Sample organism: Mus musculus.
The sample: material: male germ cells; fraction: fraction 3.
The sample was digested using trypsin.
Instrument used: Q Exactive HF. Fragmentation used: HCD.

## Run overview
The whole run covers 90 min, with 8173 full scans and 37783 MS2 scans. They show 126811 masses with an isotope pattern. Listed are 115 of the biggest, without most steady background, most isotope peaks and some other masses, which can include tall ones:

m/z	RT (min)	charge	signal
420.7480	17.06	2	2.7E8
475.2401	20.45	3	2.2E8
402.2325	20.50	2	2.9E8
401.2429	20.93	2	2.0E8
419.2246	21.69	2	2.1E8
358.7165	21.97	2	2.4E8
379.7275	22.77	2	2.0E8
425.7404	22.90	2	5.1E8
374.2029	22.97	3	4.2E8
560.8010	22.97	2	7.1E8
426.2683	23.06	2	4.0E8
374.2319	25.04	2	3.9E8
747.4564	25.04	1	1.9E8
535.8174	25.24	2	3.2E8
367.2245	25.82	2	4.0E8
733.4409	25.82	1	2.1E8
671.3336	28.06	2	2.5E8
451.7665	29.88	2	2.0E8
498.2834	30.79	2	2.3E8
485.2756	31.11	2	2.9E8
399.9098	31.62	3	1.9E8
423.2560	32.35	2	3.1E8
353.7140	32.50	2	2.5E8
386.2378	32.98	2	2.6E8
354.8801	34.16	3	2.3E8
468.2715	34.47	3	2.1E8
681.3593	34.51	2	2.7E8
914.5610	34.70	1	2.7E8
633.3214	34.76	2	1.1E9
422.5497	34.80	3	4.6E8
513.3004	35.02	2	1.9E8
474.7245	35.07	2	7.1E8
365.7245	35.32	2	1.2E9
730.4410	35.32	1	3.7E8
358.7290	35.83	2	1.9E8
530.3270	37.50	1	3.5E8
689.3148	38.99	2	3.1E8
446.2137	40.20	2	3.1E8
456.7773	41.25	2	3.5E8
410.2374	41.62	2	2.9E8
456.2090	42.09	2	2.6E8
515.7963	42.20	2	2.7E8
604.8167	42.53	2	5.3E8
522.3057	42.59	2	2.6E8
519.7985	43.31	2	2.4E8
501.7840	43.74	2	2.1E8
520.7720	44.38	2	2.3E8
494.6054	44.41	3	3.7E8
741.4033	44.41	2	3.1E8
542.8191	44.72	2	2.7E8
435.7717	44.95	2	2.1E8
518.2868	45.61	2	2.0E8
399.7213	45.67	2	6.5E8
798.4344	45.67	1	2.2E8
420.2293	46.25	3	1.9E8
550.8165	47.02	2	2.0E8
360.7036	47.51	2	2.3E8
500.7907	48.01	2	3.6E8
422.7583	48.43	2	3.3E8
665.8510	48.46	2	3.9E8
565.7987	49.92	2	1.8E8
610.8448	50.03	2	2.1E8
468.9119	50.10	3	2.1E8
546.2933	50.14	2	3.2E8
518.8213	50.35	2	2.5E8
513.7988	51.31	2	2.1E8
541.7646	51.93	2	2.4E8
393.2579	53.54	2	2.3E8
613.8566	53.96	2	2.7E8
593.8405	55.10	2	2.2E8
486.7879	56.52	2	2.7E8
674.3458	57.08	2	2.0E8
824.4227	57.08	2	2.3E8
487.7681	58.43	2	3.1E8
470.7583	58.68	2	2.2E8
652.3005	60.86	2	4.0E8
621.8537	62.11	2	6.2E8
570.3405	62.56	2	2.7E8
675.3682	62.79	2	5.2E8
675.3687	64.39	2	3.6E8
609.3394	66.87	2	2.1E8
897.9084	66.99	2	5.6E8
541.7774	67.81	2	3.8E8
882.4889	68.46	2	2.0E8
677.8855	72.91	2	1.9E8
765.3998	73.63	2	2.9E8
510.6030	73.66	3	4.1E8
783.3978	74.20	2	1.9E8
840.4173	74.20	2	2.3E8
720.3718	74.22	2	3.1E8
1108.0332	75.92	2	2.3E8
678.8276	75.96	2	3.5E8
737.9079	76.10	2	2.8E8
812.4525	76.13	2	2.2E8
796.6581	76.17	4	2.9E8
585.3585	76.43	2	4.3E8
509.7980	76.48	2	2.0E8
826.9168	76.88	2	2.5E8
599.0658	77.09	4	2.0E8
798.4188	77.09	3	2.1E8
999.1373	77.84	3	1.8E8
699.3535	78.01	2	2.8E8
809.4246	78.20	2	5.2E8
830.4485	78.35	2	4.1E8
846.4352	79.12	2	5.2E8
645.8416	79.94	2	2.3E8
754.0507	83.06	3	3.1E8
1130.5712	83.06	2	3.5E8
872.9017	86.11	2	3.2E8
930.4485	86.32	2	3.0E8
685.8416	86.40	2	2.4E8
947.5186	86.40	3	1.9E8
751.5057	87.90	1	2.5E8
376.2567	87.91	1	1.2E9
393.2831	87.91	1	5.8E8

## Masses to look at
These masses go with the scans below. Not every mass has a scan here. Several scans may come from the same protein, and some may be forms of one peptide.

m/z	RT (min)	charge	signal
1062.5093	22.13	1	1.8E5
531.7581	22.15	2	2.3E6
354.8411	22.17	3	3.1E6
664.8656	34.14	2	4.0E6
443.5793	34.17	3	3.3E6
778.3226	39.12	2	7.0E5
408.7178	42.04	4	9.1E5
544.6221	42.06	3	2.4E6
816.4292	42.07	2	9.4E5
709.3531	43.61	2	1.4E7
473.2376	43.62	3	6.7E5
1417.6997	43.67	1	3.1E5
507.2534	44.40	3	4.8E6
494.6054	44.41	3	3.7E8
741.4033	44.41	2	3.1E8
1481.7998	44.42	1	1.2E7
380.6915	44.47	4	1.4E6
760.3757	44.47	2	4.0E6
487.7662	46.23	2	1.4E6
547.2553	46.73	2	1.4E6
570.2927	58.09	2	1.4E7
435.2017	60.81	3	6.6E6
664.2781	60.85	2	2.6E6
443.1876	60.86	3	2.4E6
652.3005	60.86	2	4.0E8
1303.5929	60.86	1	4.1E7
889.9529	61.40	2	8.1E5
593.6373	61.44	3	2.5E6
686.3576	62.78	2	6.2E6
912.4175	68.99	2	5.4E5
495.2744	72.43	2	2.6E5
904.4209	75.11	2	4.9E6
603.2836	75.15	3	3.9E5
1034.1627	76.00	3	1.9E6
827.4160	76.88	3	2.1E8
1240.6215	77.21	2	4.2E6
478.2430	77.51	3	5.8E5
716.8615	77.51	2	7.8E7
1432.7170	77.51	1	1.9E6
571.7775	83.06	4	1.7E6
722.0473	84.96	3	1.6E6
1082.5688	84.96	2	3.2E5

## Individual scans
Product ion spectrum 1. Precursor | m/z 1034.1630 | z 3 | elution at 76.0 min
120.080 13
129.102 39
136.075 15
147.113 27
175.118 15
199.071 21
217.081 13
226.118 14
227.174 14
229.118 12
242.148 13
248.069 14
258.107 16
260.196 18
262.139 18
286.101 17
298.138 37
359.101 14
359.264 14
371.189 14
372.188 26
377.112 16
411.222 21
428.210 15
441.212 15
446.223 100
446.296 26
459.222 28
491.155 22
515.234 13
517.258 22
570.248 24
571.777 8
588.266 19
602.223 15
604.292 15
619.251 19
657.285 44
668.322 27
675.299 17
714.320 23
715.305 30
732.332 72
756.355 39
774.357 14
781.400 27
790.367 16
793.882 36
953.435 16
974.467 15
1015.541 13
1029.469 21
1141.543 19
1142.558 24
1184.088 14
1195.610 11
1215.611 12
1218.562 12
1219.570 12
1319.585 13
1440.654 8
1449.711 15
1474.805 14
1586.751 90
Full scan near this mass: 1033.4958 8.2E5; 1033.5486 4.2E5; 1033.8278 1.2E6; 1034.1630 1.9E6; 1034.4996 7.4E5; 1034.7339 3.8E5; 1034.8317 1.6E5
Best candidate: C(+57.02)SENKLPAELQELPGLTHQYWSAPSDK picked at isotope +2 (0.99)
From: DNA repair nuclease/redox regulator APEX1 (Apex1, P28352)
Marked peaks: y1-H2O = 129.10, immonium Y = 136.08, y1 = 147.11, internal SE-H2O = 199.07, internal SE = 217.08, internal LQ = 242.15, b2 = 248.07, internal QE = 258.11, y2 = 262.14, internal PAE = 298.14, b3-H2O = 359.10, internal ELQ = 371.19, internal ENK = 372.19, b3 = 377.11, internal LPAE = 411.22, y4-H2O = 428.21, y4 = 446.22, internal SENK = 459.22, b4 = 491.16, b9 2+ = 515.23, y5 = 517.26, b10 2+ = 571.78, b5-NH3 = 602.22, y6 = 604.29, b5 = 619.25, internal PAELQE = 668.32, b6-H2O = 714.32, b6-NH3 = 715.31, b6 = 732.33, y7 = 790.37, y14 2+ = 793.88, y8 = 953.44, b9 = 1029.47, b10 = 1142.56, y21 2+ = 1184.09, y10 = 1218.56, y10 13C = 1219.57, y11 = 1319.59, y14 = 1586.75

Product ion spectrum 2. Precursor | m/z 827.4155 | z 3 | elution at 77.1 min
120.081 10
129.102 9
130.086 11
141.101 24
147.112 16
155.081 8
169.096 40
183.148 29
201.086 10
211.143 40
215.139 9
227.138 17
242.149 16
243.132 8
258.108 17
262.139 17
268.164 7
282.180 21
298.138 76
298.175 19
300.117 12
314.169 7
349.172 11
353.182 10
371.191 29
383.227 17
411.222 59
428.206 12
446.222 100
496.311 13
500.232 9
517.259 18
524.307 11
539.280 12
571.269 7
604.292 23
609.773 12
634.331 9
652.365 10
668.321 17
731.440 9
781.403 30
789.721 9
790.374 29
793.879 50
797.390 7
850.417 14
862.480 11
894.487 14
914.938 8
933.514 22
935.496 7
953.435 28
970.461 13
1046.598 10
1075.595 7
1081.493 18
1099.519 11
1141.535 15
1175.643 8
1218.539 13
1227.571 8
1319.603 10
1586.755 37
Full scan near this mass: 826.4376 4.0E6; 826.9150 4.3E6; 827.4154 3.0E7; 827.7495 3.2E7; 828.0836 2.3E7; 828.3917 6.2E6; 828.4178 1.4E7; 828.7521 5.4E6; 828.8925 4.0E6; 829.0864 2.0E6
Best candidate: LPAELQELPGLTHQYWSAPSDK (0.99)
From: DNA repair nuclease/redox regulator APEX1 (Apex1, P28352)
Marked peaks: y1-H2O = 129.10, y1-NH3 = 130.09, internal PA-CO = 141.10, y1 = 147.11, internal PG = 155.08, internal PA = 169.10, a2 = 183.15, internal AE = 201.09, b2 = 211.14, internal LT = 215.14, internal LQ = 242.15, internal EL = 243.13, internal QE = 258.11, y2 = 262.14, internal LPG = 268.16, b3 = 282.18, internal PAE = 298.14, internal PSD = 300.12, internal AEL = 314.17, y3 = 349.17, internal ELQ-H2O = 353.18, internal ELQ = 371.19, a4 = 383.23, b4 = 411.22, y4-H2O = 428.21, y4 = 446.22, a5 = 496.31, y5-NH3 = 500.23, y5 = 517.26, b5 = 524.31, internal PAELQ = 539.28, y6 = 604.29, y10 2+ = 609.77, internal PGLTHQ = 634.33, b6 = 652.37, internal PAELQE = 668.32, b7 = 781.40, y21 3+ = 789.72, y7 = 790.37, y14 2+ = 793.88, y15 2+ = 850.42, b8 = 894.49, y16 2+ = 914.94, y8 = 953.44, y17-NH3 2+ = 970.46, y9 = 1081.49, y10 = 1218.54, y11 = 1319.60, y14 = 1586.76
Apparently also in the isolation window: FSNEEIAMATVTALR, charge 2, m/z 826.92; its peaks: y7 = 731.44, y8 = 862.48, y9 = 933.51, y10 = 1046.60, y11 = 1175.64

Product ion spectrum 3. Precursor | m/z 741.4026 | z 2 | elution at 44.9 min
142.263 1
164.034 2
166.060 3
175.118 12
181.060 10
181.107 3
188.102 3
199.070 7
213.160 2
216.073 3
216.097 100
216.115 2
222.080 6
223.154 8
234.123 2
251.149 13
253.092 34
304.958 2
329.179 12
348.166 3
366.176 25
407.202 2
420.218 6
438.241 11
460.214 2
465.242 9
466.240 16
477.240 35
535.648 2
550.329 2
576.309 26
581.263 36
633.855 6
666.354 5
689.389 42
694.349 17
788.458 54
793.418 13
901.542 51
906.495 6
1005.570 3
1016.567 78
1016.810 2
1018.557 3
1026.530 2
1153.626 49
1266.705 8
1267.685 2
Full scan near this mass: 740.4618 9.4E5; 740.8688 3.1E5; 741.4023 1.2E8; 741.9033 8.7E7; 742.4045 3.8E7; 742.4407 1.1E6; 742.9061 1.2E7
Best candidate: SQIHDIVLVGGSTR (0.99)
From: Heat shock cognate 71 kDa protein (Hspa8, P63017)
Marked peaks: y1 = 175.12, a2 = 188.10, b2-NH3 = 199.07, internal IV = 213.16, b2 = 216.10, internal IH-CO = 223.15, internal IH = 251.15, internal HD = 253.09, b3 = 329.18, internal IHD = 366.18, y4 = 420.22, a4 = 438.24, y5-NH3 = 460.21, internal HDIV = 465.24, b4 = 466.24, y5 = 477.24, y6 = 576.31, b5 = 581.26, y12 2+ = 633.86, a6 = 666.35, y7 = 689.39, b6 = 694.35, y8 = 788.46, b7 = 793.42, y9 = 901.54, b8 = 906.50, b9 = 1005.57, y10 = 1016.57, y11 = 1153.63, y12 = 1266.71

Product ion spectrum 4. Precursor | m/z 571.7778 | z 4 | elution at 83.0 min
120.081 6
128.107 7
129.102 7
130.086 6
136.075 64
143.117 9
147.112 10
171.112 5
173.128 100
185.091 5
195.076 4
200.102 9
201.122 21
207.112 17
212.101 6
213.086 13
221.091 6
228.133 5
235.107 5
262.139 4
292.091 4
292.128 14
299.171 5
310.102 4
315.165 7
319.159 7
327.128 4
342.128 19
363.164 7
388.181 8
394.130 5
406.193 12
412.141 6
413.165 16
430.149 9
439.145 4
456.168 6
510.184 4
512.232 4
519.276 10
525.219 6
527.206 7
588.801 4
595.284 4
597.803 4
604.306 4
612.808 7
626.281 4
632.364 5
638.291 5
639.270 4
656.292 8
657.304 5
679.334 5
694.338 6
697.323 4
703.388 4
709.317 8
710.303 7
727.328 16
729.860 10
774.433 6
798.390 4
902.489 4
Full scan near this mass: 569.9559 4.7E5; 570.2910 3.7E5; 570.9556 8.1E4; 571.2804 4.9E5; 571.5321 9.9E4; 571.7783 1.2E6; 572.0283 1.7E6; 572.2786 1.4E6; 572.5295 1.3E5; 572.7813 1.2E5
Best candidate: no reliable match

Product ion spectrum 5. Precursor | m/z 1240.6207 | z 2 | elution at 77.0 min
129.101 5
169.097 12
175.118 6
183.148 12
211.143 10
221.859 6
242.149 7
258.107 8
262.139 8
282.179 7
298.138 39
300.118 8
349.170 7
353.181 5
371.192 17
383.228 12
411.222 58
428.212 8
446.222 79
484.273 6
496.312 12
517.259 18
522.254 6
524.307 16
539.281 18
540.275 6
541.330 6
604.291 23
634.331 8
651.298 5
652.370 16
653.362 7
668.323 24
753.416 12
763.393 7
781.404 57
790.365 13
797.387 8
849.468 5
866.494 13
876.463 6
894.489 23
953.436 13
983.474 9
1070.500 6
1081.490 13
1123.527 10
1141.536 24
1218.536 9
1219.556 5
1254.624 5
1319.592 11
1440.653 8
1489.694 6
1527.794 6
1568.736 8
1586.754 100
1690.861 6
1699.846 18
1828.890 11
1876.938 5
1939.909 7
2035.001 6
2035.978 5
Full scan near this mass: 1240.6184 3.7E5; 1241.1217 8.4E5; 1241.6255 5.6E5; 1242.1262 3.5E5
Same neutral mass as scan 2, in a different charge state and at about the same time. Shared peaks include scan 2's y5, y6, y7, y8, y9, y10, y11 and y14.
Best candidate: LPAELQELPGLTHQYWSAPSDK (0.99)
From: DNA repair nuclease/redox regulator APEX1 (Apex1, P28352)
Marked peaks: y1-H2O = 129.10, internal PA = 169.10, a2 = 183.15, b2 = 211.14, internal LQ = 242.15, internal QE = 258.11, y2 = 262.14, b3 = 282.18, internal PAE = 298.14, internal PSD = 300.12, y3 = 349.17, internal ELQ-H2O = 353.18, internal ELQ = 371.19, a4 = 383.23, b4 = 411.22, y4-H2O = 428.21, y4 = 446.22, internal LQEL = 484.27, a5 = 496.31, y5 = 517.26, b5 = 524.31, internal PAELQ = 539.28, y6 = 604.29, internal PGLTHQ = 634.33, y11-H2O 2+ = 651.30, b6 = 652.37, internal PAELQE = 668.32, b7-H2O = 763.39, b7 = 781.40, y7 = 790.37, a8 = 866.49, b8-H2O = 876.46, b8 = 894.49, y8 = 953.44, y9 = 1081.49, y10 = 1218.54, y11 = 1319.59, y13 = 1489.69, b14 = 1527.79, y14-H2O = 1568.74, y14 = 1586.75, b15 = 1690.86, y15 = 1699.85, y16 = 1828.89, b16 = 1876.94, y17-NH3 = 1939.91, b18 = 2035.00

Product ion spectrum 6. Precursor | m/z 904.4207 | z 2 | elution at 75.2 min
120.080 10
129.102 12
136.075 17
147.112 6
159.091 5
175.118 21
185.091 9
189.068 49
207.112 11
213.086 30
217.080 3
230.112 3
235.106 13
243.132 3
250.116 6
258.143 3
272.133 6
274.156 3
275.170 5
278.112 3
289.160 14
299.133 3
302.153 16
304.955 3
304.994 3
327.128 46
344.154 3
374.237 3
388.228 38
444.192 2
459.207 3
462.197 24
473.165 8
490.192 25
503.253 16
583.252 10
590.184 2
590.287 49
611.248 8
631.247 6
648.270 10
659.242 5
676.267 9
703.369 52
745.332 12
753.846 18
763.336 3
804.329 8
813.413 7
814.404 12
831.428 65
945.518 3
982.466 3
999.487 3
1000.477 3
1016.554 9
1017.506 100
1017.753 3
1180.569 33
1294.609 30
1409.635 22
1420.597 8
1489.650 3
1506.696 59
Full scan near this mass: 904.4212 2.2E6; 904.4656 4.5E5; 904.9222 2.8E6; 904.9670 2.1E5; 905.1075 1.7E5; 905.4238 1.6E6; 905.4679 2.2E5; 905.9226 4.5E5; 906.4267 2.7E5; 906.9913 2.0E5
Best candidate: MGLPDNYWQLSDVNR (0.99)
From: Phosphatidylinositol-3-phosphate phosphatase MTMR7 (Mtmr7, Q9Z2C9)
Marked peaks: immonium Y = 136.08, immonium W = 159.09, y1 = 175.12, internal PD-CO = 185.09, b2 = 189.07, internal PD = 213.09, internal NY-CO = 250.12, y2-NH3 = 272.13, a3 = 274.16, internal NY = 278.11, y2 = 289.16, b3 = 302.15, internal PDN = 327.13, y3 = 388.23, internal PDNY = 490.19, y4 = 503.25, y5 = 590.29, b6-NH3 = 611.25, internal PDNYW = 676.27, y6 = 703.37, y12-NH3 2+ = 745.33, y12 2+ = 753.85, internal PDNYWQ = 804.33, y7-H2O = 813.41, y7-NH3 = 814.40, y7 = 831.43, y8-H2O = 999.49, y8-NH3 = 1000.48, y8 = 1017.51, y9 = 1180.57, y10 = 1294.61, y11 = 1409.64, y12-NH3 = 1489.65, y12 = 1506.70

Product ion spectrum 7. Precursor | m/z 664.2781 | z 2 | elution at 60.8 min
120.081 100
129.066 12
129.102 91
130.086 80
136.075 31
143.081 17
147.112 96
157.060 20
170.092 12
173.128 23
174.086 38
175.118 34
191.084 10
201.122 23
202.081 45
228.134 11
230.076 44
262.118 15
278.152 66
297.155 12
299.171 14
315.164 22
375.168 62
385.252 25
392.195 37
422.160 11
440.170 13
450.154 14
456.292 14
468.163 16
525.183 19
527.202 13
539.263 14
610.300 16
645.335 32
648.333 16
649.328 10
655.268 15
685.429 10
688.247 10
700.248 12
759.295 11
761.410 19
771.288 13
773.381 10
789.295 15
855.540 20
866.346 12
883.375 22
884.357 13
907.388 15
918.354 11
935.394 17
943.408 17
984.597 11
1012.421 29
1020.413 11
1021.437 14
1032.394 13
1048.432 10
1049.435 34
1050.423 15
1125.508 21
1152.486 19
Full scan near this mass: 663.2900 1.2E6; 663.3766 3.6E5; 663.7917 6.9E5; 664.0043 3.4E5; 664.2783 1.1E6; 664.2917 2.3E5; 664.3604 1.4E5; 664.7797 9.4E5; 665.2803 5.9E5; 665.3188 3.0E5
Best candidate: NSLESYAFNMK with an aluminium ion in place of three protons (+23.958 Da) (unlocalised) (0.90)
From: Heat shock cognate 71 kDa protein (Hspa8, P63017)
Marked peaks: immonium F = 120.08, y1-H2O = 129.10, y1-NH3 = 130.09, immonium Y = 136.08, y1 = 147.11, internal SL-CO = 173.13, a2 = 174.09, internal SL = 201.12, b2 = 202.08, internal FN = 262.12, y2 = 278.15, b3-H2O = 297.16, b3 = 315.16, y3-NH3 = 375.17, y3 = 392.20, a4 = 440.17, b4-H2O = 450.15, b4 = 468.16, y4 = 539.26, y5 = 610.30, precursor-H2O 2+ = 655.27, b6-H2O = 700.25, b7-H2O = 771.29, b7 = 789.30, b8-H2O = 918.35, b9-H2O = 1032.39

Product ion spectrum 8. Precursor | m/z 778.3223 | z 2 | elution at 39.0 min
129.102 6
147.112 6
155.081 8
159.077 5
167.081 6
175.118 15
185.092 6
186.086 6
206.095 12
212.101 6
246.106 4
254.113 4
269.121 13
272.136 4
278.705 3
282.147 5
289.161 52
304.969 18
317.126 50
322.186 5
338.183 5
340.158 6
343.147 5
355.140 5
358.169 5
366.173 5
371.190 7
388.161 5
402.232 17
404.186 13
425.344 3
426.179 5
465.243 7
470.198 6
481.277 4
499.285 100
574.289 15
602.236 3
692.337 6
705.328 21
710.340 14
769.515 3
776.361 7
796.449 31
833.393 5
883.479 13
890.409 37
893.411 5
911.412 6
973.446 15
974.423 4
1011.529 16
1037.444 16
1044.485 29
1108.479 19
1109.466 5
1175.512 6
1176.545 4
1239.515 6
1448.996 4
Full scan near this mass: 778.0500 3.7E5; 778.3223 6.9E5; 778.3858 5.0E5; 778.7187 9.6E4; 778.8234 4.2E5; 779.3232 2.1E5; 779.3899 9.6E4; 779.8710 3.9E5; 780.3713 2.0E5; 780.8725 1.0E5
Best candidate: no peptide assigned

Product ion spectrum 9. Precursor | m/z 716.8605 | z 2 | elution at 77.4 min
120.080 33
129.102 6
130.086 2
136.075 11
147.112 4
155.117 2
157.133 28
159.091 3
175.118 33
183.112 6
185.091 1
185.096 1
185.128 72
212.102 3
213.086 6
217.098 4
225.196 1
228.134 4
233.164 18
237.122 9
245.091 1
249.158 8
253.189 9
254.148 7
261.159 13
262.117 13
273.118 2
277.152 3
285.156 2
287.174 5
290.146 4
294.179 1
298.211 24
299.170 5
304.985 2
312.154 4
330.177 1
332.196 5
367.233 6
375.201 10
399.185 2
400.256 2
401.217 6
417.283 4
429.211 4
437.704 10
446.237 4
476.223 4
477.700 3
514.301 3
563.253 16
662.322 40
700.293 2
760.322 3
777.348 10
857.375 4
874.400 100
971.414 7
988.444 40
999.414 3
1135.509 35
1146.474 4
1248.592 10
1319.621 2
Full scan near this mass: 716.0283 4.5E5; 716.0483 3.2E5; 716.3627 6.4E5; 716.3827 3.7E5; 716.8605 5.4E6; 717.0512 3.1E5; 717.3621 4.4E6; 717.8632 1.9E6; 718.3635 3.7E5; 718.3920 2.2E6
Best candidate: LALFNPDVSWDR (0.99)
From: Cytochrome c oxidase subunit NDUFA4 (Ndufa4, Q62425)
Marked peaks: immonium F = 120.08, a2 = 157.13, immonium W = 159.09, y1 = 175.12, internal PD-CO = 185.09, b2 = 185.13, internal NP = 212.10, internal PD = 213.09, internal LF-CO = 233.16, internal LF = 261.16, internal FN = 262.12, y2-NH3 = 273.12, y2 = 290.15, b3 = 298.21, internal PDV = 312.15, internal ALF = 332.20, internal LFN = 375.20, internal PDVS = 399.19, y7 2+ = 437.70, internal ALFN = 446.24, y3 = 476.22, y4 = 563.25, y5 = 662.32, internal PDVSWD = 700.29, y6-NH3 = 760.32, y6 = 777.35, y7-NH3 = 857.38, y7 = 874.40, y8-NH3 = 971.41, y8 = 988.44, y9 = 1135.51, y10 = 1248.59, y11 = 1319.62

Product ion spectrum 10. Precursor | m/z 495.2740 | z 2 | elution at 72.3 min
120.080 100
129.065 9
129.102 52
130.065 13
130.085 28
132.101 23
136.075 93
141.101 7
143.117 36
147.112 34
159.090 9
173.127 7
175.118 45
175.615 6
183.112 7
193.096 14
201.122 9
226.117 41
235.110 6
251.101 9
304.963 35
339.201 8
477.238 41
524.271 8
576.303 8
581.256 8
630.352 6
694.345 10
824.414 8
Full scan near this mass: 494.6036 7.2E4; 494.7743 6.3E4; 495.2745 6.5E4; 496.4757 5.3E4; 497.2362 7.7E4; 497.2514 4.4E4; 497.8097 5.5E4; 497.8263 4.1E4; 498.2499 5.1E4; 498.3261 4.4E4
Best candidate: unassigned

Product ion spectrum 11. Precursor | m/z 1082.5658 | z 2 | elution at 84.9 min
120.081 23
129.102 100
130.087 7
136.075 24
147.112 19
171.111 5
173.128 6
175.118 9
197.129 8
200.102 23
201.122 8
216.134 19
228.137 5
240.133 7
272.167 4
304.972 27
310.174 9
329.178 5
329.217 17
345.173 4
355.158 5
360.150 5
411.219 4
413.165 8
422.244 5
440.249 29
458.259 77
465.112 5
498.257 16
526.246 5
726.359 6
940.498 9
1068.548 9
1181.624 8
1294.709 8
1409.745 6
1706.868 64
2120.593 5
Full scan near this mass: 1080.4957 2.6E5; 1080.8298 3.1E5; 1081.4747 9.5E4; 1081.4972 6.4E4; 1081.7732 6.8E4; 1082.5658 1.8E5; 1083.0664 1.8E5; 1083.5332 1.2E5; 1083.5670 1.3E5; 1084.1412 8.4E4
Best candidate: LSKEPAEDILQTLLDSTYK (0.99)
From: Lanosterol 14-alpha demethylase (Cyp51a1, Q8K0C4)
Marked peaks: y1-H2O = 129.10, y1-NH3 = 130.09, immonium Y = 136.08, y1 = 147.11, a2 = 173.13, b2 = 201.12, internal SK = 216.13, y2 = 310.17, b3 = 329.22, internal SKE = 345.17, y3 = 411.22, internal PAED = 413.17, b4-H2O = 440.25, b4 = 458.26, y4 = 498.26, internal PAEDI = 526.25, y6 = 726.36, y8 = 940.50, y9 = 1068.55, y10 = 1181.62, y11 = 1294.71, y12 = 1409.75, y15 = 1706.87

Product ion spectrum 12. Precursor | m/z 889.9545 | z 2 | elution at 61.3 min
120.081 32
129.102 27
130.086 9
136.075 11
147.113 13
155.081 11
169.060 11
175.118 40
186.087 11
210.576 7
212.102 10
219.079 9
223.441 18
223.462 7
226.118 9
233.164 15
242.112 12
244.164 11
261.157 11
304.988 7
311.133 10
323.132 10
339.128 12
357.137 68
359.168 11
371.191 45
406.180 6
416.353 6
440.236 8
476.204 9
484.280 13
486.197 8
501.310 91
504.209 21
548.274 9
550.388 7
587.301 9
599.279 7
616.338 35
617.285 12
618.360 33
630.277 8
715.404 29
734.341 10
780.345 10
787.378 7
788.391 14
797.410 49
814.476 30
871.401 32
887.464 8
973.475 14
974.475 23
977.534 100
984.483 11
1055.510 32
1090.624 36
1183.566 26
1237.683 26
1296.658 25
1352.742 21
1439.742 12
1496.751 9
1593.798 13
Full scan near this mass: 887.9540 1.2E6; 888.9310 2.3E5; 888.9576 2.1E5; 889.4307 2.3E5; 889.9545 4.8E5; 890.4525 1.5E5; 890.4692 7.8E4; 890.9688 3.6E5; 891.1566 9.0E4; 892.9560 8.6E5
Best candidate: ANPGSDFIYVVDTRPK (0.99)
From: Phosphatidylinositol-3-phosphate phosphatase MTMR7 (Mtmr7, Q9Z2C9)
Marked peaks: immonium F = 120.08, y1-H2O = 129.10, y1-NH3 = 130.09, immonium Y = 136.08, y1 = 147.11, internal PG = 155.08, b2-NH3 = 169.06, b2 = 186.09, internal NP = 212.10, internal FI-CO = 233.16, internal PGS = 242.11, y2 = 244.16, internal FI = 261.16, b4-NH3 = 323.13, internal PGSD = 357.14, y4-NH3 = 484.28, y4 = 501.31, internal PGSDF = 504.21, y5 = 616.34, internal PGSDFI = 617.29, y6 = 715.40, y14 2+ = 797.41, y7 = 814.48, y8 = 977.53, y9 = 1090.62, y10 = 1237.68, y12 = 1439.74, y13 = 1496.75, y14 = 1593.80

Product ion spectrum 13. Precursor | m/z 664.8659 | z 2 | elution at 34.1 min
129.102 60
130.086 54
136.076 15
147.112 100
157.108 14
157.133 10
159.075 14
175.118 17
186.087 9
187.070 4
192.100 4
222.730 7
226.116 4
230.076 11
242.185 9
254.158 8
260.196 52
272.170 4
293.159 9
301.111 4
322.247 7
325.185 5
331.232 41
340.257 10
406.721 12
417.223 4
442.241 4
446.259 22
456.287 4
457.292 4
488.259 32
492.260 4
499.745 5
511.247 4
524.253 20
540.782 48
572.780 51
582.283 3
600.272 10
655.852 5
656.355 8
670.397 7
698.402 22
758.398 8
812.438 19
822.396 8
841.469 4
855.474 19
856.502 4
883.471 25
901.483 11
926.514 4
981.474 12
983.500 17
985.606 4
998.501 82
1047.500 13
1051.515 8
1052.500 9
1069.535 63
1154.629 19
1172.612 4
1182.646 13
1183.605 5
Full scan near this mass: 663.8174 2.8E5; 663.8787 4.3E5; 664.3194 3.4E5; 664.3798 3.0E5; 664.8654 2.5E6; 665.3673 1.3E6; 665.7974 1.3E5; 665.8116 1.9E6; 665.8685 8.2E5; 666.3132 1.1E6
Best candidate: RPYAPINAN(+0.98)AIK (0.99)
From: Metastasis-associated protein MTA2 (Mta2, Q9R190)
Marked peaks: y1-H2O = 129.10, y1-NH3 = 130.09, immonium Y = 136.08, y1 = 147.11, internal AN(+0.98)-CO = 159.08, internal NA = 186.09, internal AN(+0.98) = 187.07, y2-H2O = 242.19, b2 = 254.16, y2 = 260.20, internal NAN(+0.98) = 301.11, internal PIN = 325.19, y3 = 331.23, b7 2+ = 406.72, b3 = 417.22, b8 2+ = 442.24, y4 = 446.26, b4 = 488.26, internal PINAN(+0.98) = 511.25, internal PINAN(+0.98)A = 582.28, precursor-H2O 2+ = 655.85, precursor-NH3 2+ = 656.36, a6 = 670.40, b6 = 698.40, b7 = 812.44, y8 = 841.47, a8 = 855.47, b8 = 883.47, b9-NH3 = 981.47, b9 = 998.50, b10-H2O = 1051.52, b10-NH3 = 1052.50, b10 = 1069.54, y11 = 1172.61

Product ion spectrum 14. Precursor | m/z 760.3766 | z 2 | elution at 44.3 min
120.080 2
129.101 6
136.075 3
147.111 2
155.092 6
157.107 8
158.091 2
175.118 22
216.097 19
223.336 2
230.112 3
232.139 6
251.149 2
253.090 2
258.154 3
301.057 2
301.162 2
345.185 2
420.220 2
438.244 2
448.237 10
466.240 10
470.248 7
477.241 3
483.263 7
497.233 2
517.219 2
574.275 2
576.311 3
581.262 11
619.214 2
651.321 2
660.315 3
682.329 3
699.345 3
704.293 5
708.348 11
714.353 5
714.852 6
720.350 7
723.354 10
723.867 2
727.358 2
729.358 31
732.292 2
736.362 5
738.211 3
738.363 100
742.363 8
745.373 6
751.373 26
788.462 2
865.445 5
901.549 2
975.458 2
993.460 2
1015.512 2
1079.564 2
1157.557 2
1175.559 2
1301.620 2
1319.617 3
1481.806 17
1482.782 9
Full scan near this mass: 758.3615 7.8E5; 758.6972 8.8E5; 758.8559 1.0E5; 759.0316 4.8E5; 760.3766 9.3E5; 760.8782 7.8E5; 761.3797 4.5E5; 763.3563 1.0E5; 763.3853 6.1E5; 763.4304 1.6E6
Against scan 3, the neutral mass is about 37.95 Da heavier. Shared peaks include that scan's b2, b4, y1, y4, y5, y6, y8 and y9. Shifted by that mass: that scan's b5 to 619.21, b6 to 732.29.
Best candidate: SQIHDIVLVGGSTR + a calcium ion in place of two protons (+37.947 Da) (site open) (0.90)
From: Heat shock cognate 71 kDa protein (Hspa8, P63017)
Marked peaks: y1-H2O = 157.11, y1-NH3 = 158.09, y1 = 175.12, b2 = 216.10, y2-H2O = 258.15, y3-H2O = 345.19, y4 = 420.22, a4 = 438.24, b4 = 466.24, y5 = 477.24, y6 = 576.31, b5 = 619.21, y13-NH3 2+ = 708.35, b6 = 732.29, precursor-H2O 2+ = 751.37, y8 = 788.46, y9 = 901.55, b11 = 1157.56

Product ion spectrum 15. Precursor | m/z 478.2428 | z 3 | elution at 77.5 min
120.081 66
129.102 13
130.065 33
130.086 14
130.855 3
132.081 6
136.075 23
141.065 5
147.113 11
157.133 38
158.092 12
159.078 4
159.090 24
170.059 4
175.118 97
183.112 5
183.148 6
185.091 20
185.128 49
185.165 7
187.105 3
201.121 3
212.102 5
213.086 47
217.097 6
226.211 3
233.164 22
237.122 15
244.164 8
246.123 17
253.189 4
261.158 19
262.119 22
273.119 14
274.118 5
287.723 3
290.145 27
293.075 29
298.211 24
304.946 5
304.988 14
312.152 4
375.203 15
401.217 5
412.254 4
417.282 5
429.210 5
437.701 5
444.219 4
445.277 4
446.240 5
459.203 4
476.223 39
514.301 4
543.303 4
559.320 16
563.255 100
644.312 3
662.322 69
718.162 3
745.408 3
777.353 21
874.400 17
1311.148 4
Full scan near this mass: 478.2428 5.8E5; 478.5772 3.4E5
The same neutral mass as scan 9, in a different charge state and at about the same time. Shared peaks include that scan's y1, y2, y3, y4, y5, y6, y7 and y7 2+.
Best candidate: LALFNPDVSWDR (0.99)
From: Cytochrome c oxidase subunit NDUFA4 (Ndufa4, Q62425)
Marked peaks: immonium F = 120.08, a2 = 157.13, y1-NH3 = 158.09, immonium W = 159.09, y1 = 175.12, internal PD-CO = 185.09, b2 = 185.13, internal VS = 187.11, internal NP = 212.10, internal PD = 213.09, internal LF-CO = 233.16, internal SW-CO = 246.12, internal LF = 261.16, internal FN = 262.12, y2-NH3 = 273.12, internal SW = 274.12, y2 = 290.15, b3 = 298.21, internal PDV = 312.15, internal LFN = 375.20, a4 = 417.28, y7 2+ = 437.70, b4 = 445.28, internal ALFN = 446.24, y3 = 476.22, b5 = 559.32, y4 = 563.26, y5-H2O = 644.31, y5 = 662.32, y6 = 777.35, y7 = 874.40

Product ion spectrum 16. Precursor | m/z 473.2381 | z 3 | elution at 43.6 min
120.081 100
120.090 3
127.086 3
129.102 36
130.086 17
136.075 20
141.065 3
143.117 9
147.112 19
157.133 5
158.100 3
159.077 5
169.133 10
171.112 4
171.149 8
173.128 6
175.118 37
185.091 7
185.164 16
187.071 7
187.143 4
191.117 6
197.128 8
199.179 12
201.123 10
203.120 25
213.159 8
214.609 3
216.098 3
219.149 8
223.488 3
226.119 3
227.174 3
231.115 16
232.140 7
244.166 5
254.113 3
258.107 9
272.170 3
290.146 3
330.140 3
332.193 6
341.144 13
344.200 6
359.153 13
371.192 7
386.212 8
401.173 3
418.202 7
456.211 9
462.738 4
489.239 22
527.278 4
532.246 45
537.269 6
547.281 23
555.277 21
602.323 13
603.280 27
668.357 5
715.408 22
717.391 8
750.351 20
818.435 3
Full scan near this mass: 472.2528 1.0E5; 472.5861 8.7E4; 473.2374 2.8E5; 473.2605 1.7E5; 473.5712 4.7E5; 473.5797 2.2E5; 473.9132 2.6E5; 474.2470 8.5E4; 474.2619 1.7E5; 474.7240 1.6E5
Best candidate: PSSSPVIFAGGQDR (0.99)
From: Poly(rC)-binding protein 2 (Pcbp2, Q61990)
Marked peaks: immonium F = 120.08, internal PV-CO = 169.13, y1 = 175.12, b2 = 185.09, internal VI-CO = 185.16, internal PV = 197.13, internal VI = 213.16, b3-H2O = 254.11, y2 = 290.15, internal IFA = 332.19, b4-H2O = 341.14, b4 = 359.15, internal SSPV = 371.19, y3-NH3 = 401.17, y3 = 418.20, b5 = 456.21, a6 = 527.28, y5 = 532.25, b6-H2O = 537.27, b6 = 555.28, y6 = 603.28, b7 = 668.36, y7 = 750.35

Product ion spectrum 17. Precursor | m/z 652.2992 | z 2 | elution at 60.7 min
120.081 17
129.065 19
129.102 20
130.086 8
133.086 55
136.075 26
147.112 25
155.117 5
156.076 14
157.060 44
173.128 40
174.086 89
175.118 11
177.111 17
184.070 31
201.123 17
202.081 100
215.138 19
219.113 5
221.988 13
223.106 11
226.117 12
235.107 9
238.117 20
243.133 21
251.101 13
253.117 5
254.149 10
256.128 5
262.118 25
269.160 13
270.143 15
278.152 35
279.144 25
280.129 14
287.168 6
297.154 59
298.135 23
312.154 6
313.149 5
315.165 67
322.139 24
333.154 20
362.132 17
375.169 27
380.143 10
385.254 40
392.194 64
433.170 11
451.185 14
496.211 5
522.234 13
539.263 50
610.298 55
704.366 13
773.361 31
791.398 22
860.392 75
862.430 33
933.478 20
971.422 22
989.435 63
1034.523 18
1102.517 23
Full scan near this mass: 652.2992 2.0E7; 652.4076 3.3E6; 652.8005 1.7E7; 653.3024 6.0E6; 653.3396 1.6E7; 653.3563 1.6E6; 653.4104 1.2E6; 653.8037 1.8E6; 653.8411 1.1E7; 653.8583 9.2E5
Against scan 7, the neutral mass is about 23.96 Da lighter. Recurring here: that scan's b2, b3, y1, y2, y3, y4 and y5.
Best candidate: NSLESYAFNMK (0.99)
From: Heat shock cognate 71 kDa protein (Hspa8, P63017)
Marked peaks: immonium F = 120.08, y1-H2O = 129.10, y1-NH3 = 130.09, immonium Y = 136.08, y1 = 147.11, internal SL-CO = 173.13, a2 = 174.09, b2-H2O = 184.07, internal SL = 201.12, b2 = 202.08, internal LE-CO = 215.14, internal AF = 219.11, internal SY-CO = 223.11, internal YA = 235.11, internal LE = 243.13, internal SY = 251.10, internal FN = 262.12, y2 = 278.15, a3 = 287.17, b3-H2O = 297.15, b3-NH3 = 298.14, b3 = 315.17, internal SYA = 322.14, internal AFN = 333.15, internal ESY-H2O = 362.13, y3-NH3 = 375.17, internal ESY = 380.14, y3 = 392.19, y4-NH3 = 522.23, y4 = 539.26, y5 = 610.30, y6 = 773.36, y7 = 860.39, y8-H2O = 971.42, y8 = 989.44, y9 = 1102.52

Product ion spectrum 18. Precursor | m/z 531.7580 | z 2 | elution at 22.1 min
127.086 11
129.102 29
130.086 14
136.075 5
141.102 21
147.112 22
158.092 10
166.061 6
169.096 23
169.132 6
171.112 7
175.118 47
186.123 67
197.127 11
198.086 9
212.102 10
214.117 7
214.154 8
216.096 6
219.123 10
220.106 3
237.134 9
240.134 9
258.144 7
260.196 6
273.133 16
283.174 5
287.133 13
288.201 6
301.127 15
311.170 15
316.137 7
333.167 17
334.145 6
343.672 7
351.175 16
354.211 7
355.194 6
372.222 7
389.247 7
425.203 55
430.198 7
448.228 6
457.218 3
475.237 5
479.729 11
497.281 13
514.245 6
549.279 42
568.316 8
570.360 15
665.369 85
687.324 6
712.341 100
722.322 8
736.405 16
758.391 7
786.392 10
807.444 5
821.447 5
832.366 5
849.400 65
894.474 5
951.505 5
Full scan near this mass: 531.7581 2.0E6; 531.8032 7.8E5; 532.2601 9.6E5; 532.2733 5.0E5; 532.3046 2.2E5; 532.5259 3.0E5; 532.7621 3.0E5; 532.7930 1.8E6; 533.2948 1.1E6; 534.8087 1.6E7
Best candidate: NVHYC(+57.02)TLR (0.99)
From: Negative elongation factor B (Nelfb, Q8C4Y3)
Marked peaks: immonium Y = 136.08, y1-NH3 = 158.09, y1 = 175.12, a2 = 186.12, b2 = 214.12, internal VH = 237.13, internal HY-CO = 273.13, y2 = 288.20, internal HY = 301.13, b3-H2O = 333.17, b3-NH3 = 334.15, b3 = 351.18, y3-NH3 = 372.22, y3 = 389.25, y6 2+ = 425.20, b4 = 514.25, y4 = 549.28, y5 = 712.34, y6-NH3 = 832.37, y6 = 849.40

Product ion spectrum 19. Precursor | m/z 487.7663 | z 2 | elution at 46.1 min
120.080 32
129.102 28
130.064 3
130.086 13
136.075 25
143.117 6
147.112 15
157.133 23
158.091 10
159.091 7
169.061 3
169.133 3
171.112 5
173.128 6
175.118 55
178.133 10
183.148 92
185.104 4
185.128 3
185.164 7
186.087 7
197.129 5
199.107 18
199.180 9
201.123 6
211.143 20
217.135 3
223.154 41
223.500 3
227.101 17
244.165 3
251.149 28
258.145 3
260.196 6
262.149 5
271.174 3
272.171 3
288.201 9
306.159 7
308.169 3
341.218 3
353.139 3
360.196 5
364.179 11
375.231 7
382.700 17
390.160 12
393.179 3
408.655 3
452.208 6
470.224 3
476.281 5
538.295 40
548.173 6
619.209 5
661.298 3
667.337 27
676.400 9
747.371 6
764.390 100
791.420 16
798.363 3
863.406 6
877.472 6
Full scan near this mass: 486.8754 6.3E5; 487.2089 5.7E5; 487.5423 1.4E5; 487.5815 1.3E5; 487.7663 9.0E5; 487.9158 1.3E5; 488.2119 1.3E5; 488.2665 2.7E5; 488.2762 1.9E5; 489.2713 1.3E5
Best candidate: PLPEYLSR (0.99)
From: AMP deaminase 2 (Ampd2, Q9DBT5)
Marked peaks: immonium Y = 136.08, y1-NH3 = 158.09, internal LS-CO = 173.13, y1 = 175.12, a2 = 183.15, internal PE-CO = 199.11, internal LS = 201.12, b2 = 211.14, internal PE = 227.10, y2 = 262.15, y3 = 375.23, y6 2+ = 382.70, y4 = 538.30, y5 = 667.34, y6 = 764.39, y7 = 877.47

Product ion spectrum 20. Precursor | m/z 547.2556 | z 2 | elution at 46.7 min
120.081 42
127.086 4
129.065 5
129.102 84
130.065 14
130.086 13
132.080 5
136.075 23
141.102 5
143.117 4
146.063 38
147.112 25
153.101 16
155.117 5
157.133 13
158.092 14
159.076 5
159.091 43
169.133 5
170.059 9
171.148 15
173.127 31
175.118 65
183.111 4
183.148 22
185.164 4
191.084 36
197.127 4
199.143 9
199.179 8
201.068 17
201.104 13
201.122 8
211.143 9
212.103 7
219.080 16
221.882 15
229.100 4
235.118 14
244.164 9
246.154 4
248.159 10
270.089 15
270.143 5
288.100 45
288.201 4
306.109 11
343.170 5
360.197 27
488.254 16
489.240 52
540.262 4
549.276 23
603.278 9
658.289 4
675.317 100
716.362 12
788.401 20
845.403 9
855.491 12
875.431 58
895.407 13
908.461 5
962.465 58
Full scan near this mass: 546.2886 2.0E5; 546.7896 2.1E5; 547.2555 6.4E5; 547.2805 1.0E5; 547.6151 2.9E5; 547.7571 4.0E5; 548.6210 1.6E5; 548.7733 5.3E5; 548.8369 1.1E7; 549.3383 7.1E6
Best candidate: MSSLWENAR (0.99)
From: Fanconi anemia group G protein homolog (Fancg, Q9EQR6)
Marked peaks: y1-NH3 = 158.09, immonium W = 159.09, internal SL-CO = 173.13, y1 = 175.12, internal SL-H2O = 183.11, a2 = 191.08, b2-H2O = 201.07, internal SL = 201.12, b2 = 219.08, y2 = 246.15, b3-H2O = 288.10, b3 = 306.11, y3-NH3 = 343.17, y3 = 360.20, y4 = 489.24, y5-NH3 = 658.29, y5 = 675.32, y6 = 788.40, y7 = 875.43, y8 = 962.47

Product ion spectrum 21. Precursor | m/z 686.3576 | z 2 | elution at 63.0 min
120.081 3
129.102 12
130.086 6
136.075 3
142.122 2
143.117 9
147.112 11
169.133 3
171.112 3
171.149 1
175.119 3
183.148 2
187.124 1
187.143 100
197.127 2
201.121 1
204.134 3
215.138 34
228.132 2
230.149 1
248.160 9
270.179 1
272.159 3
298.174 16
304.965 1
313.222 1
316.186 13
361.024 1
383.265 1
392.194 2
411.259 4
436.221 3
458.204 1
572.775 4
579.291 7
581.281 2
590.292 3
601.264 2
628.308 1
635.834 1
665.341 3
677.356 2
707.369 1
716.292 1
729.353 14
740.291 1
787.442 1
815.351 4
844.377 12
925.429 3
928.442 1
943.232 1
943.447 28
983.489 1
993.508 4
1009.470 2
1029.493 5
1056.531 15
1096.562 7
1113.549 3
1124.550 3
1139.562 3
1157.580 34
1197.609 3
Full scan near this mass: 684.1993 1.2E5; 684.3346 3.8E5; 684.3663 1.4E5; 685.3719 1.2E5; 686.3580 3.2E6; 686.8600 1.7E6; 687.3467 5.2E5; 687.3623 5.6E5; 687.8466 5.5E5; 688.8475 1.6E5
Best candidate: TLTIVDTGIGMTK and a sodium ion in place of a proton (+21.982 Da), position not fixed by the fragments (0.45); TLTLVDTGIGMTK, carrying a sodium ion in place of a proton (+21.982 Da) at an undetermined site (0.45)
I/L variants: identical fragment masses.
From: Heat shock protein HSP 90-beta (Hsp90ab1, P11499) (or a close relative)
Marked peaks, assuming the first: y1-H2O = 129.10, y1-NH3 = 130.09, internal GI-CO = 143.12, y1 = 147.11, internal GI = 171.11, a2 = 187.14, b2-H2O = 197.13, b2 = 215.14, internal GIG = 228.13, y2-H2O = 230.15, y2 = 248.16, internal TGI = 272.16, b3-H2O = 298.17, b3 = 316.19, b4-H2O = 411.26, y4 = 436.22, y11 2+ = 579.29, y12 2+ = 635.83, b6 = 665.34, precursor-H2O 2+ = 677.36, y7 = 707.37, y8 = 844.38, y9-H2O = 925.43, y9 = 943.45, b10 = 993.51, y10 = 1056.53, a11 = 1096.56, b11 = 1124.55, y11-H2O = 1139.56, y11 = 1157.58

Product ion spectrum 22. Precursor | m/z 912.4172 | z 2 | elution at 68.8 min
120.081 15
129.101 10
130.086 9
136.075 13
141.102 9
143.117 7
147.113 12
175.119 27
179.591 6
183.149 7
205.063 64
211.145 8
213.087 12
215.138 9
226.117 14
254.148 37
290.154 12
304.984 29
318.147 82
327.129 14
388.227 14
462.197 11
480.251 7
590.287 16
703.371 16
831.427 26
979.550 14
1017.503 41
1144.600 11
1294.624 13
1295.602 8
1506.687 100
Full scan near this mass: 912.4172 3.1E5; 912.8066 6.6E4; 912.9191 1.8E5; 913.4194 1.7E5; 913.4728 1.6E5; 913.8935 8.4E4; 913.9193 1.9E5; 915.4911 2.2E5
Compared with scan 6, the neutral mass is about 15.99 Da heavier. Shared peaks include that scan's y1, y3, y5, y6, y7, y8, y10 and y12. Moved by the same mass: scan 6's b2 to 205.06, b3 to 318.15.
Best candidate: M(+15.99)GLPDNYWQLSDVNR (0.99)
From: Phosphatidylinositol-3-phosphate phosphatase MTMR7 (Mtmr7, Q9Z2C9)
Marked peaks: immonium Y = 136.08, y1 = 175.12, internal LP-CO = 183.15, b2 = 205.06, internal LP = 211.15, internal PD = 213.09, b3-CH4SO = 254.15, a3 = 290.15, b3 = 318.15, internal PDN = 327.13, y3 = 388.23, y5 = 590.29, y6 = 703.37, y7 = 831.43, y8 = 1017.50, y10 = 1294.62, y12 = 1506.69

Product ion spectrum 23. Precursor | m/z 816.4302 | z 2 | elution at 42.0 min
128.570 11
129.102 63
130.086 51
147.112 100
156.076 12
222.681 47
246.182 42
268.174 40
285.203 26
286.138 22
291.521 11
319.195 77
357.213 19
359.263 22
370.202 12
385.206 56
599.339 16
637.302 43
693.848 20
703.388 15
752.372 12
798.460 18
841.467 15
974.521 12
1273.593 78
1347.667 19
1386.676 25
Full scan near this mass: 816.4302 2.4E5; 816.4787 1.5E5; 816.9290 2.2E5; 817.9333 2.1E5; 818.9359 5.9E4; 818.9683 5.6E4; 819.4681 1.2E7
Best candidate: KRPASMAVMEGDLVK (0.90)
From: Rho GTPase-activating protein 17 (Arhgap17, Q3UIA2)
Marked peaks: y1-H2O = 129.10, y1-NH3 = 130.09, y1 = 147.11, y2 = 246.18, b2-NH3 = 268.17, b2 = 285.20, internal GDL = 286.14, y3 = 359.26, internal GDLV = 385.21, b12 2+ = 637.30, b13 2+ = 693.85, y14 2+ = 752.37, b8 = 841.47, b12 = 1273.59, y13 = 1347.67, b13 = 1386.68

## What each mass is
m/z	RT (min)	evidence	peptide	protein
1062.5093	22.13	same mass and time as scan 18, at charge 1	NVHYC(+57.02)TLR	Nelfb
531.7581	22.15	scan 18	NVHYC(+57.02)TLR	Nelfb
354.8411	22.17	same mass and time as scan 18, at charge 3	NVHYC(+57.02)TLR	Nelfb
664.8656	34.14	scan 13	RPYAPINAN(+0.98)AIK	Mta2
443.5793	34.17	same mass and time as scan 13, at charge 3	RPYAPINAN(+0.98)AIK	Mta2
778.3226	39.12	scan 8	unknown	-
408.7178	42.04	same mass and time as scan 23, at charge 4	KRPASMAVMEGDLVK	Arhgap17
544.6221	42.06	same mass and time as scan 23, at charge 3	KRPASMAVMEGDLVK	Arhgap17
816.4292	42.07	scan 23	KRPASMAVMEGDLVK	Arhgap17
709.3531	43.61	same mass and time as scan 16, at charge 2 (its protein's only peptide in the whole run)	PSSSPVIFAGGQDR	Pcbp2 (rests on one peptide)
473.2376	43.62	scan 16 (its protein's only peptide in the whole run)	PSSSPVIFAGGQDR	Pcbp2 (rests on one peptide)
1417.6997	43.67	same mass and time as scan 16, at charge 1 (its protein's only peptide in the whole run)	PSSSPVIFAGGQDR	Pcbp2 (rests on one peptide)
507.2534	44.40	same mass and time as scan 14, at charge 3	SQIHDIVLVGGSTR with a calcium ion in place of two protons (+37.947 Da); the site is not settled	Hspa8
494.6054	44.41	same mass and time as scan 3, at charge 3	SQIHDIVLVGGSTR	Hspa8
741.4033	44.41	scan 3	SQIHDIVLVGGSTR	Hspa8
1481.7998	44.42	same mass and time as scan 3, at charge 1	SQIHDIVLVGGSTR	Hspa8
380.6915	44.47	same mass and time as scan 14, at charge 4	SQIHDIVLVGGSTR, carrying a calcium ion in place of two protons (+37.947 Da) at an undetermined site	Hspa8
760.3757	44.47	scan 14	SQIHDIVLVGGSTR plus a calcium ion in place of two protons (+37.947 Da), site not determined	Hspa8
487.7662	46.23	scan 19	PLPEYLSR	Ampd2
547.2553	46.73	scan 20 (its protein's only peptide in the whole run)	MSSLWENAR	Fancg (rests on one peptide)
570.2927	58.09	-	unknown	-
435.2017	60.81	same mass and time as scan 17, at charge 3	NSLESYAFNMK	Hspa8
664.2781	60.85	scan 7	NSLESYAFNMK, carrying an aluminium ion in place of three protons (+23.958 Da) at an undetermined site	Hspa8
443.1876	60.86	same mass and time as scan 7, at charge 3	NSLESYAFNMK with an aluminium ion in place of three protons (+23.958 Da); the site is not settled	Hspa8
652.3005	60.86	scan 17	NSLESYAFNMK	Hspa8
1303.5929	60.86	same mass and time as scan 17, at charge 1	NSLESYAFNMK	Hspa8
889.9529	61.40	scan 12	ANPGSDFIYVVDTRPK	Mtmr7
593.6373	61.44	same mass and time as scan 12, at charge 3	ANPGSDFIYVVDTRPK	Mtmr7
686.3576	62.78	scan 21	TLTIVDTGIGMTK, carrying a sodium ion in place of a proton (+21.982 Da) at an undetermined site (I or L uncertain)	Hsp90ab1 (or a close relative)
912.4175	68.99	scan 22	M(+15.99)GLPDNYWQLSDVNR	Mtmr7
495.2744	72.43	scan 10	unknown	-
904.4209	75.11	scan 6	MGLPDNYWQLSDVNR	Mtmr7
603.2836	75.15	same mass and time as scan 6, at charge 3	MGLPDNYWQLSDVNR	Mtmr7
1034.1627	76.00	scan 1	C(+57.02)SENKLPAELQELPGLTHQYWSAPSDK picked at isotope +2	Apex1
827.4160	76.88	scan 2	LPAELQELPGLTHQYWSAPSDK	Apex1
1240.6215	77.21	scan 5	LPAELQELPGLTHQYWSAPSDK	Apex1
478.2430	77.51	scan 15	LALFNPDVSWDR	Ndufa4
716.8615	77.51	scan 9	LALFNPDVSWDR	Ndufa4
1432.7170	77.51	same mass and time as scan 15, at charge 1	LALFNPDVSWDR	Ndufa4
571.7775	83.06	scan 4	unknown	-
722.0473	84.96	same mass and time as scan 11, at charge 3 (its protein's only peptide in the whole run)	LSKEPAEDILQTLLDSTYK	Cyp51a1 (rests on one peptide)
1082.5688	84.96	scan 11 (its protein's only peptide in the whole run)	LSKEPAEDILQTLLDSTYK	Cyp51a1 (rests on one peptide)

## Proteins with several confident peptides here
- Scans 1, 2 and 5: 2 peptides of DNA repair nuclease/redox regulator APEX1 (Apex1, P28352). These scans cover residues 98-124 of its 317 residues.
- Scans 3, 7, 14 and 17: 2 peptides of Heat shock cognate 71 kDa protein (Hspa8, P63017). These scans cover residues 329-342 and 540-550 of its 646 residues.
- Scans 6, 12 and 22: 2 peptides of Phosphatidylinositol-3-phosphate phosphatase MTMR7 (Mtmr7, Q9Z2C9). These scans cover residues 139-153 and 229-244 of its 660 residues.